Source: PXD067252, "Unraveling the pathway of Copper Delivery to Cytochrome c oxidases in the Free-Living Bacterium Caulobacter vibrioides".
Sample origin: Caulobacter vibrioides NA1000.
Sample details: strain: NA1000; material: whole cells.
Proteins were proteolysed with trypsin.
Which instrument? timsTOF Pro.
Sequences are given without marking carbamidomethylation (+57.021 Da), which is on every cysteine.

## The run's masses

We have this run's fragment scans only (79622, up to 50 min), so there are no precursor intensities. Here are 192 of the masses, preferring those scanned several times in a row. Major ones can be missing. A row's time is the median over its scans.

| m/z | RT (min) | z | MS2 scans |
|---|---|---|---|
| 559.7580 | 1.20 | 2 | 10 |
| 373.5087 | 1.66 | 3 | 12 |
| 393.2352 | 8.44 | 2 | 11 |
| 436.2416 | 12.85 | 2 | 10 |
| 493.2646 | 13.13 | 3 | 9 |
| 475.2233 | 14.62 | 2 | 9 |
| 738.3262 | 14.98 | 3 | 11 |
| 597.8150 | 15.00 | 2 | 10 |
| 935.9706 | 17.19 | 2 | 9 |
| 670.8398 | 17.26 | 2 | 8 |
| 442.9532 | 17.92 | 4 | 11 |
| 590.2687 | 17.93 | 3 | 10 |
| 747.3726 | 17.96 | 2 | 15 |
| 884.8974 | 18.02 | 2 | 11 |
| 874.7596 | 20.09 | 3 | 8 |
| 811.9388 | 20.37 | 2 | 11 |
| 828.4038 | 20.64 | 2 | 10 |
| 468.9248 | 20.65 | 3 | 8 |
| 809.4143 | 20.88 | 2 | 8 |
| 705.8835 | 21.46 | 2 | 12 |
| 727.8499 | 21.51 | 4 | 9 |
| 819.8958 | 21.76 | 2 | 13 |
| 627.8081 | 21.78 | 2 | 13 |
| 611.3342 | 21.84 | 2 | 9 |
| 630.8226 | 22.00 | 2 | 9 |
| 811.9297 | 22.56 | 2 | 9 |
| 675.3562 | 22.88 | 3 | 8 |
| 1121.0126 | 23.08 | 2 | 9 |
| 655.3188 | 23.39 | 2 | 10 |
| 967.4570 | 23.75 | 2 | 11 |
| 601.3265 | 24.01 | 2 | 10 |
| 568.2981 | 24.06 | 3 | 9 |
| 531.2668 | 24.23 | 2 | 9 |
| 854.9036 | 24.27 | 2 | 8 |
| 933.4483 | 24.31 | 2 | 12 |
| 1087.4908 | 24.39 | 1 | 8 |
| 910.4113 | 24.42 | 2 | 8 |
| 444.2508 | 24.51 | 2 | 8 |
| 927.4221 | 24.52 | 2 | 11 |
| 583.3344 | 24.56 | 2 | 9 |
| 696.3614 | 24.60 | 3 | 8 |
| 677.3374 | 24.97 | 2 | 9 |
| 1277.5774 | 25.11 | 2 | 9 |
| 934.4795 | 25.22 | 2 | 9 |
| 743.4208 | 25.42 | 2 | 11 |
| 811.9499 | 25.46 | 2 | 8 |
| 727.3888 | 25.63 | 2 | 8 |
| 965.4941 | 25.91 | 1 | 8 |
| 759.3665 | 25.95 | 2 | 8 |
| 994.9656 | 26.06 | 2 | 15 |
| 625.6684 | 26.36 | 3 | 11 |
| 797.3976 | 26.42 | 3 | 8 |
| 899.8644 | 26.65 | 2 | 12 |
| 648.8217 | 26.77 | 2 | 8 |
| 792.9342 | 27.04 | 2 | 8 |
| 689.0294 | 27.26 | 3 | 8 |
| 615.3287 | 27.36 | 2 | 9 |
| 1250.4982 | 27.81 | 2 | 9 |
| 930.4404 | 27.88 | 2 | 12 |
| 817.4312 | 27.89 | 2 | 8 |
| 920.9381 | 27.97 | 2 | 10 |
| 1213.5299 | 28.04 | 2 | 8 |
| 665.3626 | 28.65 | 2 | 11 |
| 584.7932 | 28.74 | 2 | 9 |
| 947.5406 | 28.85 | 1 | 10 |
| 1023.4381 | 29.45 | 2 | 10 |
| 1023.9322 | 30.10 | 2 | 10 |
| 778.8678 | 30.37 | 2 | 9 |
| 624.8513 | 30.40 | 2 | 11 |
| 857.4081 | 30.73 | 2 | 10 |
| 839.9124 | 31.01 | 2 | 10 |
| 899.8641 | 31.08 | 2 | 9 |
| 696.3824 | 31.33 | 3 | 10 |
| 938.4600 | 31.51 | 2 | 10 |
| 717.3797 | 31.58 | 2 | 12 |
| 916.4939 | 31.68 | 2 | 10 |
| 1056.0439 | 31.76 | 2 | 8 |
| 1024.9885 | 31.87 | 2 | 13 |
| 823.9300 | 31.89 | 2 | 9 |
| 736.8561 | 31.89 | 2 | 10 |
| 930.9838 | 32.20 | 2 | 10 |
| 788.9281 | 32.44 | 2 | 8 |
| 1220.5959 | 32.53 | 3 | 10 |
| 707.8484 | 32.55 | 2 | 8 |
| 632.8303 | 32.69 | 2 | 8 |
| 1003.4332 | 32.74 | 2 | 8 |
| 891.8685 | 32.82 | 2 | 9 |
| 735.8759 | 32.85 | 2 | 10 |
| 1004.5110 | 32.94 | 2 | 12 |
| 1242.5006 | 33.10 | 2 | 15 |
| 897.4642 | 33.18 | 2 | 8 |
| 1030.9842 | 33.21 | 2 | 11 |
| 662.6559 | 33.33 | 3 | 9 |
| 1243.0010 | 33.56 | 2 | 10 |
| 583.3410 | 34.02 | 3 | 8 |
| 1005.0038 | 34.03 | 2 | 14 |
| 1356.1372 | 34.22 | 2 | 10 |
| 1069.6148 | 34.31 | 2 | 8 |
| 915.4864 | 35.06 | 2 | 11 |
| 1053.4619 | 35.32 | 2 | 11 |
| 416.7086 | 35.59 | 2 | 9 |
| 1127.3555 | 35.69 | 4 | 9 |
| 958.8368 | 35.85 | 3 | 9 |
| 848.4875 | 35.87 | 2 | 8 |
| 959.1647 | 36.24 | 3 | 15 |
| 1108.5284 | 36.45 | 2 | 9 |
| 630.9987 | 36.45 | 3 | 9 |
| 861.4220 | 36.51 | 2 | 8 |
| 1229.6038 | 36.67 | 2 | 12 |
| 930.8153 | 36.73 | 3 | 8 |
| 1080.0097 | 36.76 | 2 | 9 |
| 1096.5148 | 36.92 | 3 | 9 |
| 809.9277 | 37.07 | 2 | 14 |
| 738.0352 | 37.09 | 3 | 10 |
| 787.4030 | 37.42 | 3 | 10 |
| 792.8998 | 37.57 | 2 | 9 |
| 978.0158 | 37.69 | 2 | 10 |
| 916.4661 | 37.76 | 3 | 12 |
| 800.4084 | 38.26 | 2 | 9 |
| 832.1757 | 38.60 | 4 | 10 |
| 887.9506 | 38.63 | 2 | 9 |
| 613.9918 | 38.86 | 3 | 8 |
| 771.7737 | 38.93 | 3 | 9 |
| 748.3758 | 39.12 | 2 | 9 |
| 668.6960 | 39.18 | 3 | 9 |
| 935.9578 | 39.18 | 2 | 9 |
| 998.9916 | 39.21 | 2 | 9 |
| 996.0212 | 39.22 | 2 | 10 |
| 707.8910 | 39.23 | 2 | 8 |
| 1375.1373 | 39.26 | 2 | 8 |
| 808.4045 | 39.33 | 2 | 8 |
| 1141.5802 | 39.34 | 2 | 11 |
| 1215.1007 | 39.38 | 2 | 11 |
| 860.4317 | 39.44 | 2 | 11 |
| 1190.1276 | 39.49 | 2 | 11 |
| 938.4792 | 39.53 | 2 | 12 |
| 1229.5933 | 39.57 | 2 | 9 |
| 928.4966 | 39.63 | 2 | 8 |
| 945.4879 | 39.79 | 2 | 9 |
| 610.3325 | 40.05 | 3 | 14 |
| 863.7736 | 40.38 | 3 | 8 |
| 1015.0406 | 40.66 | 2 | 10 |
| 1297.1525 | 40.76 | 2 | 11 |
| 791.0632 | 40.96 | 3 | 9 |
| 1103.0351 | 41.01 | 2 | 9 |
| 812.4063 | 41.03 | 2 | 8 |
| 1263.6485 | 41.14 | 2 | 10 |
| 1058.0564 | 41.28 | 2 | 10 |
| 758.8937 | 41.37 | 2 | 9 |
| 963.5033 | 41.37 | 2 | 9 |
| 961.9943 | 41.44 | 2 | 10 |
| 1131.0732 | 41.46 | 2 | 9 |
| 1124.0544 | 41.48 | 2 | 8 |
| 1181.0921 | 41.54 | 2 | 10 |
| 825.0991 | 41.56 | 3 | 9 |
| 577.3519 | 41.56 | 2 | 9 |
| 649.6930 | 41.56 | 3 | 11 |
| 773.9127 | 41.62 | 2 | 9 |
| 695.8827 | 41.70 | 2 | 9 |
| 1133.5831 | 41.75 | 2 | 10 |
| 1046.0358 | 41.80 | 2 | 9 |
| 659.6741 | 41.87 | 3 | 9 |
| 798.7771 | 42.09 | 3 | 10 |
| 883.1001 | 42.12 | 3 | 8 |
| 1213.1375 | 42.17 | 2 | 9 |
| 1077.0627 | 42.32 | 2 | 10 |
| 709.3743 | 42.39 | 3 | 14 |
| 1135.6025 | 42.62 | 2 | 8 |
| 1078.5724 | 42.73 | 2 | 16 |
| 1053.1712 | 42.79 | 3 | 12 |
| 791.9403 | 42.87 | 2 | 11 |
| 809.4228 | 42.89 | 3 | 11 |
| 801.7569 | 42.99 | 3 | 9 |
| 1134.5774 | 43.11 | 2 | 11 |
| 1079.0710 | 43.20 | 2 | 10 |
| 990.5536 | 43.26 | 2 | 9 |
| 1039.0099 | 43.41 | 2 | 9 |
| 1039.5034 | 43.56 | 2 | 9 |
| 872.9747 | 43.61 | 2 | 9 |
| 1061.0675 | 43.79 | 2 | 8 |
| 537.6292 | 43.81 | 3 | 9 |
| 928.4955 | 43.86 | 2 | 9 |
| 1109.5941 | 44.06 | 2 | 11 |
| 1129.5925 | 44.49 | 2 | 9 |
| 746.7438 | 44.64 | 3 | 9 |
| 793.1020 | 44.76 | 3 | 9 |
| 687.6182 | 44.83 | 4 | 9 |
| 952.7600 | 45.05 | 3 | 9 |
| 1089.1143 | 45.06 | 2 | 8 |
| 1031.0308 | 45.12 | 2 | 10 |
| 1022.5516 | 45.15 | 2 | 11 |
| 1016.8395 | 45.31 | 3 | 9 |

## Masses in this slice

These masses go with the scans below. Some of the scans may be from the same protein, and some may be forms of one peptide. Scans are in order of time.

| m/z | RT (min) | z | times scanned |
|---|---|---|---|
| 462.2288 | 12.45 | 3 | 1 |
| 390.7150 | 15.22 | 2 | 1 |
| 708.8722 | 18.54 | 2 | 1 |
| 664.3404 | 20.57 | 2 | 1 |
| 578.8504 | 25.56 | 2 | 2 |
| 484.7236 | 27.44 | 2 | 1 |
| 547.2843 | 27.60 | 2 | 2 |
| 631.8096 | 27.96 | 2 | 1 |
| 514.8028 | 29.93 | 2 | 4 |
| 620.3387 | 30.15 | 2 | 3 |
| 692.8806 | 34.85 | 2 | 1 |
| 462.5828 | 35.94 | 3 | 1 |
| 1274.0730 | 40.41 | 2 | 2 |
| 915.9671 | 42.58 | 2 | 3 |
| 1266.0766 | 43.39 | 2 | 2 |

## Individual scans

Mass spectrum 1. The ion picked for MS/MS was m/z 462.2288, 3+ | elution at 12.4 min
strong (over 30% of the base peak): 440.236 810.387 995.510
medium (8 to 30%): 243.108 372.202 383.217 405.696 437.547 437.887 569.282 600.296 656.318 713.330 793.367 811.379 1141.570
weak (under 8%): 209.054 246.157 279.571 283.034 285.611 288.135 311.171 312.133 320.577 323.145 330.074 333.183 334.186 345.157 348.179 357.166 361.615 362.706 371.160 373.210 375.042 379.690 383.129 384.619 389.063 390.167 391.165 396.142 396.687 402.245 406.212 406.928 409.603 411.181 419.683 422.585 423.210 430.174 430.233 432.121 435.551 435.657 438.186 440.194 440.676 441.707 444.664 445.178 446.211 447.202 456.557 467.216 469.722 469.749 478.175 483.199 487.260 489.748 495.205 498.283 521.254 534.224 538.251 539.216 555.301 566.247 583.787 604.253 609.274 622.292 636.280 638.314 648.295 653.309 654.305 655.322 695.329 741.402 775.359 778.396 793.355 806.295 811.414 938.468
Peak identities: 243.108 [b3], 246.157 [y2], 357.166 [y7^2], 383.217 [y3], 396.687 [y8-18^2], 405.696 [y8^2], 423.210 [y4-17], 430.174 [b5-17], 440.236 [y4], 447.202 [b5], 456.557 [p-17^3], 469.749 [y9^2], 489.748 [y10-17^2], 569.282 [y5], 600.296 [y12^2], 655.322 [b7-17], 656.318 [y6], 695.329 [y7-18], 713.330 [y7], 793.355 [y8-17], 810.387 [y8], 938.468 [y9], 995.510 [y10]
Putative peptide: GQGFGKPGSEGHAR [0.99]

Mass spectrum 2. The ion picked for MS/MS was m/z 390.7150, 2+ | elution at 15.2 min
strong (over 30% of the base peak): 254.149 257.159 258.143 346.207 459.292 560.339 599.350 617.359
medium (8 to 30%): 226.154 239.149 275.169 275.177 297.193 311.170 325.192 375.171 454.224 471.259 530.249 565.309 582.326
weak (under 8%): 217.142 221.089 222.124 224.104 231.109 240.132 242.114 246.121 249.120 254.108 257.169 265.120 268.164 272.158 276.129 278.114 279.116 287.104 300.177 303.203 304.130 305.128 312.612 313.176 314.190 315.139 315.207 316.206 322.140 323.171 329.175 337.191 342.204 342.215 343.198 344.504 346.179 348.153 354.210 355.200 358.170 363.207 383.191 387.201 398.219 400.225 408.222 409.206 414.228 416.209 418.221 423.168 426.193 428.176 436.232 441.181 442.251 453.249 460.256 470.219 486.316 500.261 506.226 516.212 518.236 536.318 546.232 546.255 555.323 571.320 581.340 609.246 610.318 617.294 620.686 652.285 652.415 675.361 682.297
Peak identities: 221.089 [b2], 257.159 [y2-18], 258.143 [y2-17], 272.158 [y5-17^2], 275.169 [y2], 300.177 [y6-18^2], 304.130 [b3-18], 322.140 [b3], 343.198 [int. GTLA], 346.207 [y3], 459.292 [y4], 560.339 [y5], 599.350 [y6-18], 617.294 [b6-17], 617.359 [y6]
Putative peptide: YGTLAQK [0.99]

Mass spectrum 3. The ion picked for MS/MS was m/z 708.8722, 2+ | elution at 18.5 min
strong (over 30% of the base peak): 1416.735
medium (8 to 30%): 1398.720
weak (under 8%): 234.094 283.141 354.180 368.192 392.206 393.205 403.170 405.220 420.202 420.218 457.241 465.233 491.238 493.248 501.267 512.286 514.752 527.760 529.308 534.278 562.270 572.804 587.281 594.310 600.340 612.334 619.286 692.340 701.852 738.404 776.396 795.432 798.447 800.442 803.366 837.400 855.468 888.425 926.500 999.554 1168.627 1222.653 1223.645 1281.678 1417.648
Peak identities: 234.094 [b3-18], 392.206 [a5], 420.202 [b5], 491.238 [b6], 493.248 [b12^2], 512.286 [y5-17], 527.760 [b13-18^2], 529.308 [y5], 534.278 [a7], 562.270 [b7], 600.340 [y6], 619.286 [b8], 798.447 [y8], 855.468 [y9], 888.425 [b11], 926.500 [y10], 1222.653 [y14], 1416.735 [p]
Putative peptide: HGGPAAAGPTAPSAVR [0.99]

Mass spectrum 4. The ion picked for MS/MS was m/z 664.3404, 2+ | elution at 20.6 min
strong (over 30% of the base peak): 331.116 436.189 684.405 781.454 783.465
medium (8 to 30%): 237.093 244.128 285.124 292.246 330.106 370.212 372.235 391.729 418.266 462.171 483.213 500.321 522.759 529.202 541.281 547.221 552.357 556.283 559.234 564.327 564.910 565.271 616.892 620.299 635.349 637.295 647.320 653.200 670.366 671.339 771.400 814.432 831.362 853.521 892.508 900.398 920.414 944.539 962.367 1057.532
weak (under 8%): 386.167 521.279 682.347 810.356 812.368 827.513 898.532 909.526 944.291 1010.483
Peak identities: 330.106 [b3-18], 529.202 [b5-18], 547.221 [b5], 637.295 [b7-64], 684.405 [y8], 781.454 [y9], 909.526 [y10]
Putative peptide: EAM[Oxidation]AQPGGAPLAAK [0.60]

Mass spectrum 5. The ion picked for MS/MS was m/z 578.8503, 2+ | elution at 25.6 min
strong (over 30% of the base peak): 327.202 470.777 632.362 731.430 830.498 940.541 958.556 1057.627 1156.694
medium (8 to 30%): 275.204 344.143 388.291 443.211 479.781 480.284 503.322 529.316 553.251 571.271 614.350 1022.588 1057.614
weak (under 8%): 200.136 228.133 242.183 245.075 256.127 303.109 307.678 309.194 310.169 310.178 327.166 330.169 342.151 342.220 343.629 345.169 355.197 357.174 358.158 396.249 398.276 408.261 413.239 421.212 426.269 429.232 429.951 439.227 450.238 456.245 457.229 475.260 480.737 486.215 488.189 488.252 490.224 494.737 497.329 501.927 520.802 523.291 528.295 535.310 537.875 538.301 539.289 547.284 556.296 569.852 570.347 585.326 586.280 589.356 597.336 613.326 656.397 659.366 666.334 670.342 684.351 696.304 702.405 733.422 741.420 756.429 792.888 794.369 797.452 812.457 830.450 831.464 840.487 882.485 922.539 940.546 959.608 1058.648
Peak identities: 228.133 [int. VQ], 245.075 [int. ED], 275.204 [y2], 307.678 [y5-18^2], 309.194 [b3-18], 310.178 [b3-17], 327.202 [b3], 344.143 [int. VED], 358.158 [int. EDL], 388.291 [y3], 398.276 [a4], 408.261 [b4-18], 426.269 [b4], 443.211 [int. VVED], 456.245 [int. QVVE], 457.229 [int. VEDL], 470.777 [y8-18^2], 479.781 [y8^2], 503.322 [y4], 520.802 [y9-17^2], 529.316 [y9^2], 569.852 [p-18^2], 614.350 [y5-18], 632.362 [y5], 731.430 [y6], 830.498 [y7], 882.485 [b8], 940.546 [y8-18], 958.556 [y8], 1057.627 [y9], 1156.694 [p]
Putative peptide: VVQVVEDLKK [0.99]

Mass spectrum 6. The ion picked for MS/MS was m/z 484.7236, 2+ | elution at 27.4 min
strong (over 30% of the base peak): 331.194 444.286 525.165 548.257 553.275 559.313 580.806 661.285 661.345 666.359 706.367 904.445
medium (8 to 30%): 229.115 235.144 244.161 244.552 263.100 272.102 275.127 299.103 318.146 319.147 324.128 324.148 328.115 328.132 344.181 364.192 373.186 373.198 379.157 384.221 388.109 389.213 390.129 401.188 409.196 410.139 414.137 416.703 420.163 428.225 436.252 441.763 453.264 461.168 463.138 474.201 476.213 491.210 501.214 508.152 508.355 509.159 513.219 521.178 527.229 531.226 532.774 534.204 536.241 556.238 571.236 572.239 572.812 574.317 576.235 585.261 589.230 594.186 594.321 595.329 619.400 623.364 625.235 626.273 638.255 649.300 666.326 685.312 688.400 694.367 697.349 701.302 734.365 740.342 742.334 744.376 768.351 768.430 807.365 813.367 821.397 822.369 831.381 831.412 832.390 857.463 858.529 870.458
Peak identities: 331.194 [y3], 410.139 [b3], 444.286 [y4], 461.168 [b4-64], 476.213 [p-17^2], 525.165 [b4], 559.313 [y5], 638.255 [b5], 661.285 [b6-64], 706.367 [y6], 821.397 [y7]
Putative peptide: M[Oxidation]DFDISPK [0.99]

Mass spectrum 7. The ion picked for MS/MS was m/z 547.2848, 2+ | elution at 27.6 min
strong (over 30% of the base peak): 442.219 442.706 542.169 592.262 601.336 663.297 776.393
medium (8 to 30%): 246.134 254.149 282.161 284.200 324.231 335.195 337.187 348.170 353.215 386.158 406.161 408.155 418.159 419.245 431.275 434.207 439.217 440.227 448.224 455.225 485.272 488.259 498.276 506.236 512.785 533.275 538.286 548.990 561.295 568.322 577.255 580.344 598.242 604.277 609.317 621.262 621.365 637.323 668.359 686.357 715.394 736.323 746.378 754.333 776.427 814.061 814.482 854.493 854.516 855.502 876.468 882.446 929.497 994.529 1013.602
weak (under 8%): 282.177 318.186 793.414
Peak identities: 284.200 [int. VIA], 318.186 [b3], 448.224 [y4], 538.286 [p-18^2], 592.262 [y6], 663.297 [y7], 776.393 [y8]
Putative peptide: AFVIASGDASR [0.90]

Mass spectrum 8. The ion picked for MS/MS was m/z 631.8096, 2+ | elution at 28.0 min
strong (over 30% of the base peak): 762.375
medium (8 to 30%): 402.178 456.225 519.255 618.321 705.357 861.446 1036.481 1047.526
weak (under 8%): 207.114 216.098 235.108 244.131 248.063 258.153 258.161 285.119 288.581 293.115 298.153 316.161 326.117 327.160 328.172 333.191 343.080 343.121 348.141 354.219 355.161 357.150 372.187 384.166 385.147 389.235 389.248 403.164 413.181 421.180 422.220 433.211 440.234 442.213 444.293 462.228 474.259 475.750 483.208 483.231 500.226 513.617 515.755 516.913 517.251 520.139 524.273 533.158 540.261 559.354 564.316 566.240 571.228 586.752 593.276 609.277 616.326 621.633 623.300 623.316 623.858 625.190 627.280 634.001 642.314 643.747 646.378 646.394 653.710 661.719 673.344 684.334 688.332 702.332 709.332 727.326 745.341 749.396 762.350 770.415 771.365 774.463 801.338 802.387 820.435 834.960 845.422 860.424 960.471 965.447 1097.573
Peak identities: 216.098 [b2], 244.131 [int. VGS], 316.161 [y3-17], 333.191 [y3], 384.166 [b3-18], 385.147 [b3-17], 402.178 [b3], 422.220 [y9-18^2], 462.228 [y4], 483.231 [b4-18], 515.755 [y10-17^2], 519.255 [y5], 524.273 [y10^2], 540.261 [b5-18], 618.321 [y6], 623.300 [p-17^2], 688.332 [y7-17], 705.357 [y7], 745.341 [y8-17], 762.375 [y8], 861.446 [y9], 1047.526 [y10]
Putative peptide: TNWVGSVGETGR [0.99]

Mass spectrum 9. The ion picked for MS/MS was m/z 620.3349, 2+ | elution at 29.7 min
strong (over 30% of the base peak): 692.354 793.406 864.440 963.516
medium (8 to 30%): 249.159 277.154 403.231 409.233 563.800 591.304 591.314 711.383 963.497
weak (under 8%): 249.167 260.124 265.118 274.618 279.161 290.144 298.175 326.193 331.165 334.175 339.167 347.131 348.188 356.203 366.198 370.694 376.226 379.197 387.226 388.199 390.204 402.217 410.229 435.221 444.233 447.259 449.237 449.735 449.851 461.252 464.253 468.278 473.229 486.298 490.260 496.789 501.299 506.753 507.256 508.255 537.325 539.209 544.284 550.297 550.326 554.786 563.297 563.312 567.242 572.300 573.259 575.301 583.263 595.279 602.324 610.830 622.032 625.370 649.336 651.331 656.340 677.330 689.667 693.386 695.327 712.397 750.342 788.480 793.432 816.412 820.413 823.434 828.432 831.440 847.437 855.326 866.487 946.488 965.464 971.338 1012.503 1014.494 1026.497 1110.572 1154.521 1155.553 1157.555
Peak identities: 249.159 [a2], 277.154 [b2], 290.144 [y2], 334.175 [int. YVA], 376.226 [b3], 388.199 [y7-18^2], 403.231 [y3], 435.221 [int. YVAT], 447.259 [b4], 473.229 [y4-17], 490.260 [y4], 554.786 [y10-18^2], 563.800 [y10^2], 591.314 [y5], 692.354 [y6], 793.406 [y7], 864.440 [y8], 946.488 [y9-17], 963.516 [y9]
Putative peptide: LYVATTTSLDR [0.99]

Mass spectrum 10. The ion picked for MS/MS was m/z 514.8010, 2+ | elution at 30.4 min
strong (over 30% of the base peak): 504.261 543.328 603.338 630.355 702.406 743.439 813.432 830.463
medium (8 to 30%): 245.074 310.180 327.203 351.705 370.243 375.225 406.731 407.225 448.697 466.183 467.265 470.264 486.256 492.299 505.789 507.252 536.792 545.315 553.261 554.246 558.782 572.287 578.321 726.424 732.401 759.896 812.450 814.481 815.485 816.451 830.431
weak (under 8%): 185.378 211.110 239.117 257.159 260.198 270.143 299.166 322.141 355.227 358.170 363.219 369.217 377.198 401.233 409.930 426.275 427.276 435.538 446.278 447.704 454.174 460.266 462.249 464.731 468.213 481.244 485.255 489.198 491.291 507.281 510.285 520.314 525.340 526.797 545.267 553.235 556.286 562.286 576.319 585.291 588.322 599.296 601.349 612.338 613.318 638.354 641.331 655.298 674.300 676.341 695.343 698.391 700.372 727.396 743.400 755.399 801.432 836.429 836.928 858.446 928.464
Against scan 5, this peptide measures about 128.10 Da lighter. Shared peaks include scan 5's b3 and b4. Moved by the same mass: scan 5's y3 to 260.198 (y2 here), y4 to 375.225 (y3 here), y5 to 504.261 (y4 here), y6 to 603.338 (y5 here), y7 to 702.406 (y6 here).
Peak identities: 260.198 [y2], 310.180 [b3-17], 327.203 [b3], 351.705 [y6^2], 375.225 [y3], 406.731 [y7-18^2], 407.225 [y7-17^2], 426.275 [b4], 486.256 [y4-18], 504.261 [y4], 525.340 [b5], 603.338 [y5], 702.406 [y6], 812.450 [y7-18], 813.432 [y7-17], 830.463 [y7]
Putative peptide: VVQVVEDLK [0.99]

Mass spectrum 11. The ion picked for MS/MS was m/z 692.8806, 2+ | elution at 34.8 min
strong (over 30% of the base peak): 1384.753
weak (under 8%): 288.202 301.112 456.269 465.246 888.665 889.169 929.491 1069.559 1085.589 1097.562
Peak identities: 288.202 [y2], 456.269 [b3], 465.246 [y8^2], 929.491 [y8], 1069.559 [a9], 1085.589 [y9], 1097.562 [b9], 1384.753 [p]
Putative peptide: WLRPLMNGEIR [0.90]

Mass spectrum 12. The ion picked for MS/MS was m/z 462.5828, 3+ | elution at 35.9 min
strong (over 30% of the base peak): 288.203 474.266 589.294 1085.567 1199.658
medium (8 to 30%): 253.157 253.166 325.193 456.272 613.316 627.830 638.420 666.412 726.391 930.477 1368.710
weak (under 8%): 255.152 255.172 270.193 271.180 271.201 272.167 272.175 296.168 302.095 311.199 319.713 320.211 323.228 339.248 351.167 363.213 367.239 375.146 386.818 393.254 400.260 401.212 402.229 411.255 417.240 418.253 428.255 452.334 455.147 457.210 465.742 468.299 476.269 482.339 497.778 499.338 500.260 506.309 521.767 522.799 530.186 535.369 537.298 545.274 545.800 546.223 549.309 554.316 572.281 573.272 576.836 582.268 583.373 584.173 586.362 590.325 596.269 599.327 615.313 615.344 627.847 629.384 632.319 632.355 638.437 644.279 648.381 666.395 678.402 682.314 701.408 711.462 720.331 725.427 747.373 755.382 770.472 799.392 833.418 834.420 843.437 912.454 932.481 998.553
Relative to scan 11, this peptide measures about 0.98 Da heavier. The peaks in common include that scan's b3 and y2. Shifted by that mass, divided by the ion's charge: scan 11's y8 to 930.477, y8^2 to 465.742.
Peak identities: 270.193 [y2-18], 271.180 [y2-17], 272.175 [a2], 288.203 [y2], 325.193 [b5-17^2], 417.240 [y3], 456.272 [b3], 457.210 [int. PLMN[Deamidated]], 465.742 [y8^2], 474.266 [y4], 589.294 [y5], 666.412 [b5], 720.331 [y6], 833.418 [y7], 834.420 [y7 isotope], 912.454 [y8-18], 930.477 [y8], 1199.658 [y10]
Putative peptide: WLRPLMN[Deamidated]GEIR [0.99]

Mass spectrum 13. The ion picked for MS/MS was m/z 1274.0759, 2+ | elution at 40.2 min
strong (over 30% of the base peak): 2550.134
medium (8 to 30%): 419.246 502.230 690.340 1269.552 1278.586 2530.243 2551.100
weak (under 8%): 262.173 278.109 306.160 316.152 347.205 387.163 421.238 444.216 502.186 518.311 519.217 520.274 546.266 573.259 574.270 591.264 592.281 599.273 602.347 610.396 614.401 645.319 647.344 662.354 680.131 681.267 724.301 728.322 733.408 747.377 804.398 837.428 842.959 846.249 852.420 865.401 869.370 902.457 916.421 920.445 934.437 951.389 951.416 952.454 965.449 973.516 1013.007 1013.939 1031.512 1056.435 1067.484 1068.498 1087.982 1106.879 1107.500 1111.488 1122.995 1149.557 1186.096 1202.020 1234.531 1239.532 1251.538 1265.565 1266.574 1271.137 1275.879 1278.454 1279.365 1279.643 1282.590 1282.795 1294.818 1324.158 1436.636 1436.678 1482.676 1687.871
Peak identities: 306.160 [y2], 316.152 [int. SEV], 419.246 [y3], 444.216 [b5-18], 518.311 [y4], 573.259 [b6-18], 647.344 [y5], 662.354 [a7], 690.340 [b7], 837.428 [b8], 934.437 [b9-17], 965.449 [y8], 1111.488 [b10], 1251.538 [b12-18], 1265.565 [p-17^2], 1269.552 [b12], 1278.586 [y11], 1436.636 [y13]
Putative peptide: VGFASEVFNCSAPDTGNM[Oxidation]EVLMR [0.90]

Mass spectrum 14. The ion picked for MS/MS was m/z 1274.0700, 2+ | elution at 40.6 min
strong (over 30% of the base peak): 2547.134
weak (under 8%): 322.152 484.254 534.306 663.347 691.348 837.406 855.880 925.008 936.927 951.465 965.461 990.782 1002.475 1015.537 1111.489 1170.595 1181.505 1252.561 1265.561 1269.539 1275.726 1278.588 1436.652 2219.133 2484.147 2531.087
Same precursor as scan 13 and at about the same time. A modification may sit on another residue here, which would move the fragments between the two sites. Recurring here: scan 13's b10, b12, y8, y11 and y13.
Peak identities: 322.152 [y2], 534.306 [y4], 663.347 [y5], 837.406 [b8], 855.880 [y15^2], 951.465 [b9], 965.461 [y8], 1111.489 [b10], 1181.505 [b11-17], 1265.561 [p-17^2], 1269.539 [b12], 1278.588 [y11], 1436.652 [y13], 2547.134 [p]
Putative peptide: VGFASEVFNCSAPDTGNMEVLM[Oxidation]R [0.90]

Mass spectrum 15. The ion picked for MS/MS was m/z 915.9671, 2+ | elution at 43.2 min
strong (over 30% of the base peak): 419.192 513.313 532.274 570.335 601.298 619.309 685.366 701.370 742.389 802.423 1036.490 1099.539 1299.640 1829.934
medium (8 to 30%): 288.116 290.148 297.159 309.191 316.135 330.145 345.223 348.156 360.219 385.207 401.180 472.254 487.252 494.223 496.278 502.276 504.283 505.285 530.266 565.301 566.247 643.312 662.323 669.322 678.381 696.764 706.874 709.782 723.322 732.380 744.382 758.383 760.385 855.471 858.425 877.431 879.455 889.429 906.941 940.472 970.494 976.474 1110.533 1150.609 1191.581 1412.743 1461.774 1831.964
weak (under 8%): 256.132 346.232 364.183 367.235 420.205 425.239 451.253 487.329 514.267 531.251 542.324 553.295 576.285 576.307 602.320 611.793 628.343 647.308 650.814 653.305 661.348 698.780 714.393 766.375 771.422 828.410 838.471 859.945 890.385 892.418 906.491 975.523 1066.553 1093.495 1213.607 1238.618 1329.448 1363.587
Peak identities: 290.148 [int. AFA], 330.145 [b3-18], 345.223 [y3], 348.156 [b3], 401.180 [b4-18], 419.192 [b4], 496.278 [y5-17], 504.283 [a5], 513.313 [y5], 514.267 [b5-18], 532.274 [b5], 570.335 [y6], 601.298 [b6-18], 619.309 [b6], 685.366 [y7], 706.874 [y14^2], 714.393 [b7-18], 732.380 [b7], 742.389 [y8], 855.471 [y9], 970.494 [y10], 976.474 [b9], 1099.539 [y11], 1299.640 [y13], 1412.743 [y14]
Putative peptide: EAFALSIEDLGDGPAAVR [0.99]

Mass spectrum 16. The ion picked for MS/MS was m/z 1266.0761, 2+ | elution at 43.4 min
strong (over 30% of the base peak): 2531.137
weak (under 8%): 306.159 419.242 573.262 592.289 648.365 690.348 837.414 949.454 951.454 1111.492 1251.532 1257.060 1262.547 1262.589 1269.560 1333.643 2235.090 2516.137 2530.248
Relative to scan 14, this peptide measures about 15.99 Da lighter. Recurring here: scan 14's b8, b9, b10 and b12. Shifted by that mass: that scan's y2 to 306.159, y8 to 949.454, y11 to 1262.589.
Peak identities: 306.159 [y2], 419.242 [y3], 573.262 [b6-18], 690.348 [b7], 837.414 [b8], 949.454 [y8], 951.454 [b9], 1111.492 [b10], 1251.532 [b12-18], 1257.060 [p-18^2], 1262.589 [y11], 1269.560 [b12], 1333.643 [y12], 2531.137 [p]
Putative peptide: VGFASEVFNCSAPDTGNMEVLMR [0.90]

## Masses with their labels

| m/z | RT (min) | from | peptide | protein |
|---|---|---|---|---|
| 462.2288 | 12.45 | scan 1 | GQGFGKPGSEGHAR | pleC |
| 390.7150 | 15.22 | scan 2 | YGTLAQK | Acyl-CoA dehydrogenase (A0A0H3C5E8) |
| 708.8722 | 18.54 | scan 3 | HGGPAAAGPTAPSAVR | pleC |
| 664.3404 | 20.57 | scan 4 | EAM[Oxidation]AQPGGAPLAAK (uncertain) | pleC, if the peptide is right |
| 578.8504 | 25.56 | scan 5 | VVQVVEDLKK | Acyl-CoA dehydrogenase (A0A0H3C5E8) |
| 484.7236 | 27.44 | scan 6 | M[Oxidation]DFDISPK | Acyl-CoA dehydrogenase (A0A0H3C5E8) |
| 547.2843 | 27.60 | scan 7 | AFVIASGDASR | pleC |
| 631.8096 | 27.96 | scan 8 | TNWVGSVGETGR | pleC |
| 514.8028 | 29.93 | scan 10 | VVQVVEDLK | Acyl-CoA dehydrogenase (A0A0H3C5E8) |
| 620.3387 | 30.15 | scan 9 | LYVATTTSLDR | pleC |
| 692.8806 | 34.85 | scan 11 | WLRPLMNGEIR | Acyl-CoA dehydrogenase (A0A0H3C5E8) |
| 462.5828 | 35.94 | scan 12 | WLRPLMN[Deamidated]GEIR | Acyl-CoA dehydrogenase (A0A0H3C5E8) |
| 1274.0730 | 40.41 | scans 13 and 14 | VGFASEVFNCSAPDTGNM[Oxidation]EVLMR | Acyl-CoA dehydrogenase (A0A0H3C5E8) |
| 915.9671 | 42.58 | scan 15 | EAFALSIEDLGDGPAAVR | pleC |
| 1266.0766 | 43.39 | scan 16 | VGFASEVFNCSAPDTGNMEVLMR | Acyl-CoA dehydrogenase (A0A0H3C5E8) |

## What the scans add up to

- Scans 1, 3, 7, 8, 9 and 15: 6 peptides of Non-motile and phage-resistance protein (pleC, P37894). These scans cover residues 4-19, 153-175, 178-188, 224-241 and 413-426 of its 842 residues. Scan 4 may belong here too.
- Scans 2, 5, 6, 10, 11, 12, 13, 14 and 16: 6 peptides of Acyl-CoA dehydrogenase (CCNA_00726, A0A0H3C5E8). These scans cover residues 1-8, 45-54, 101-130 and 133-143 of its 435 residues.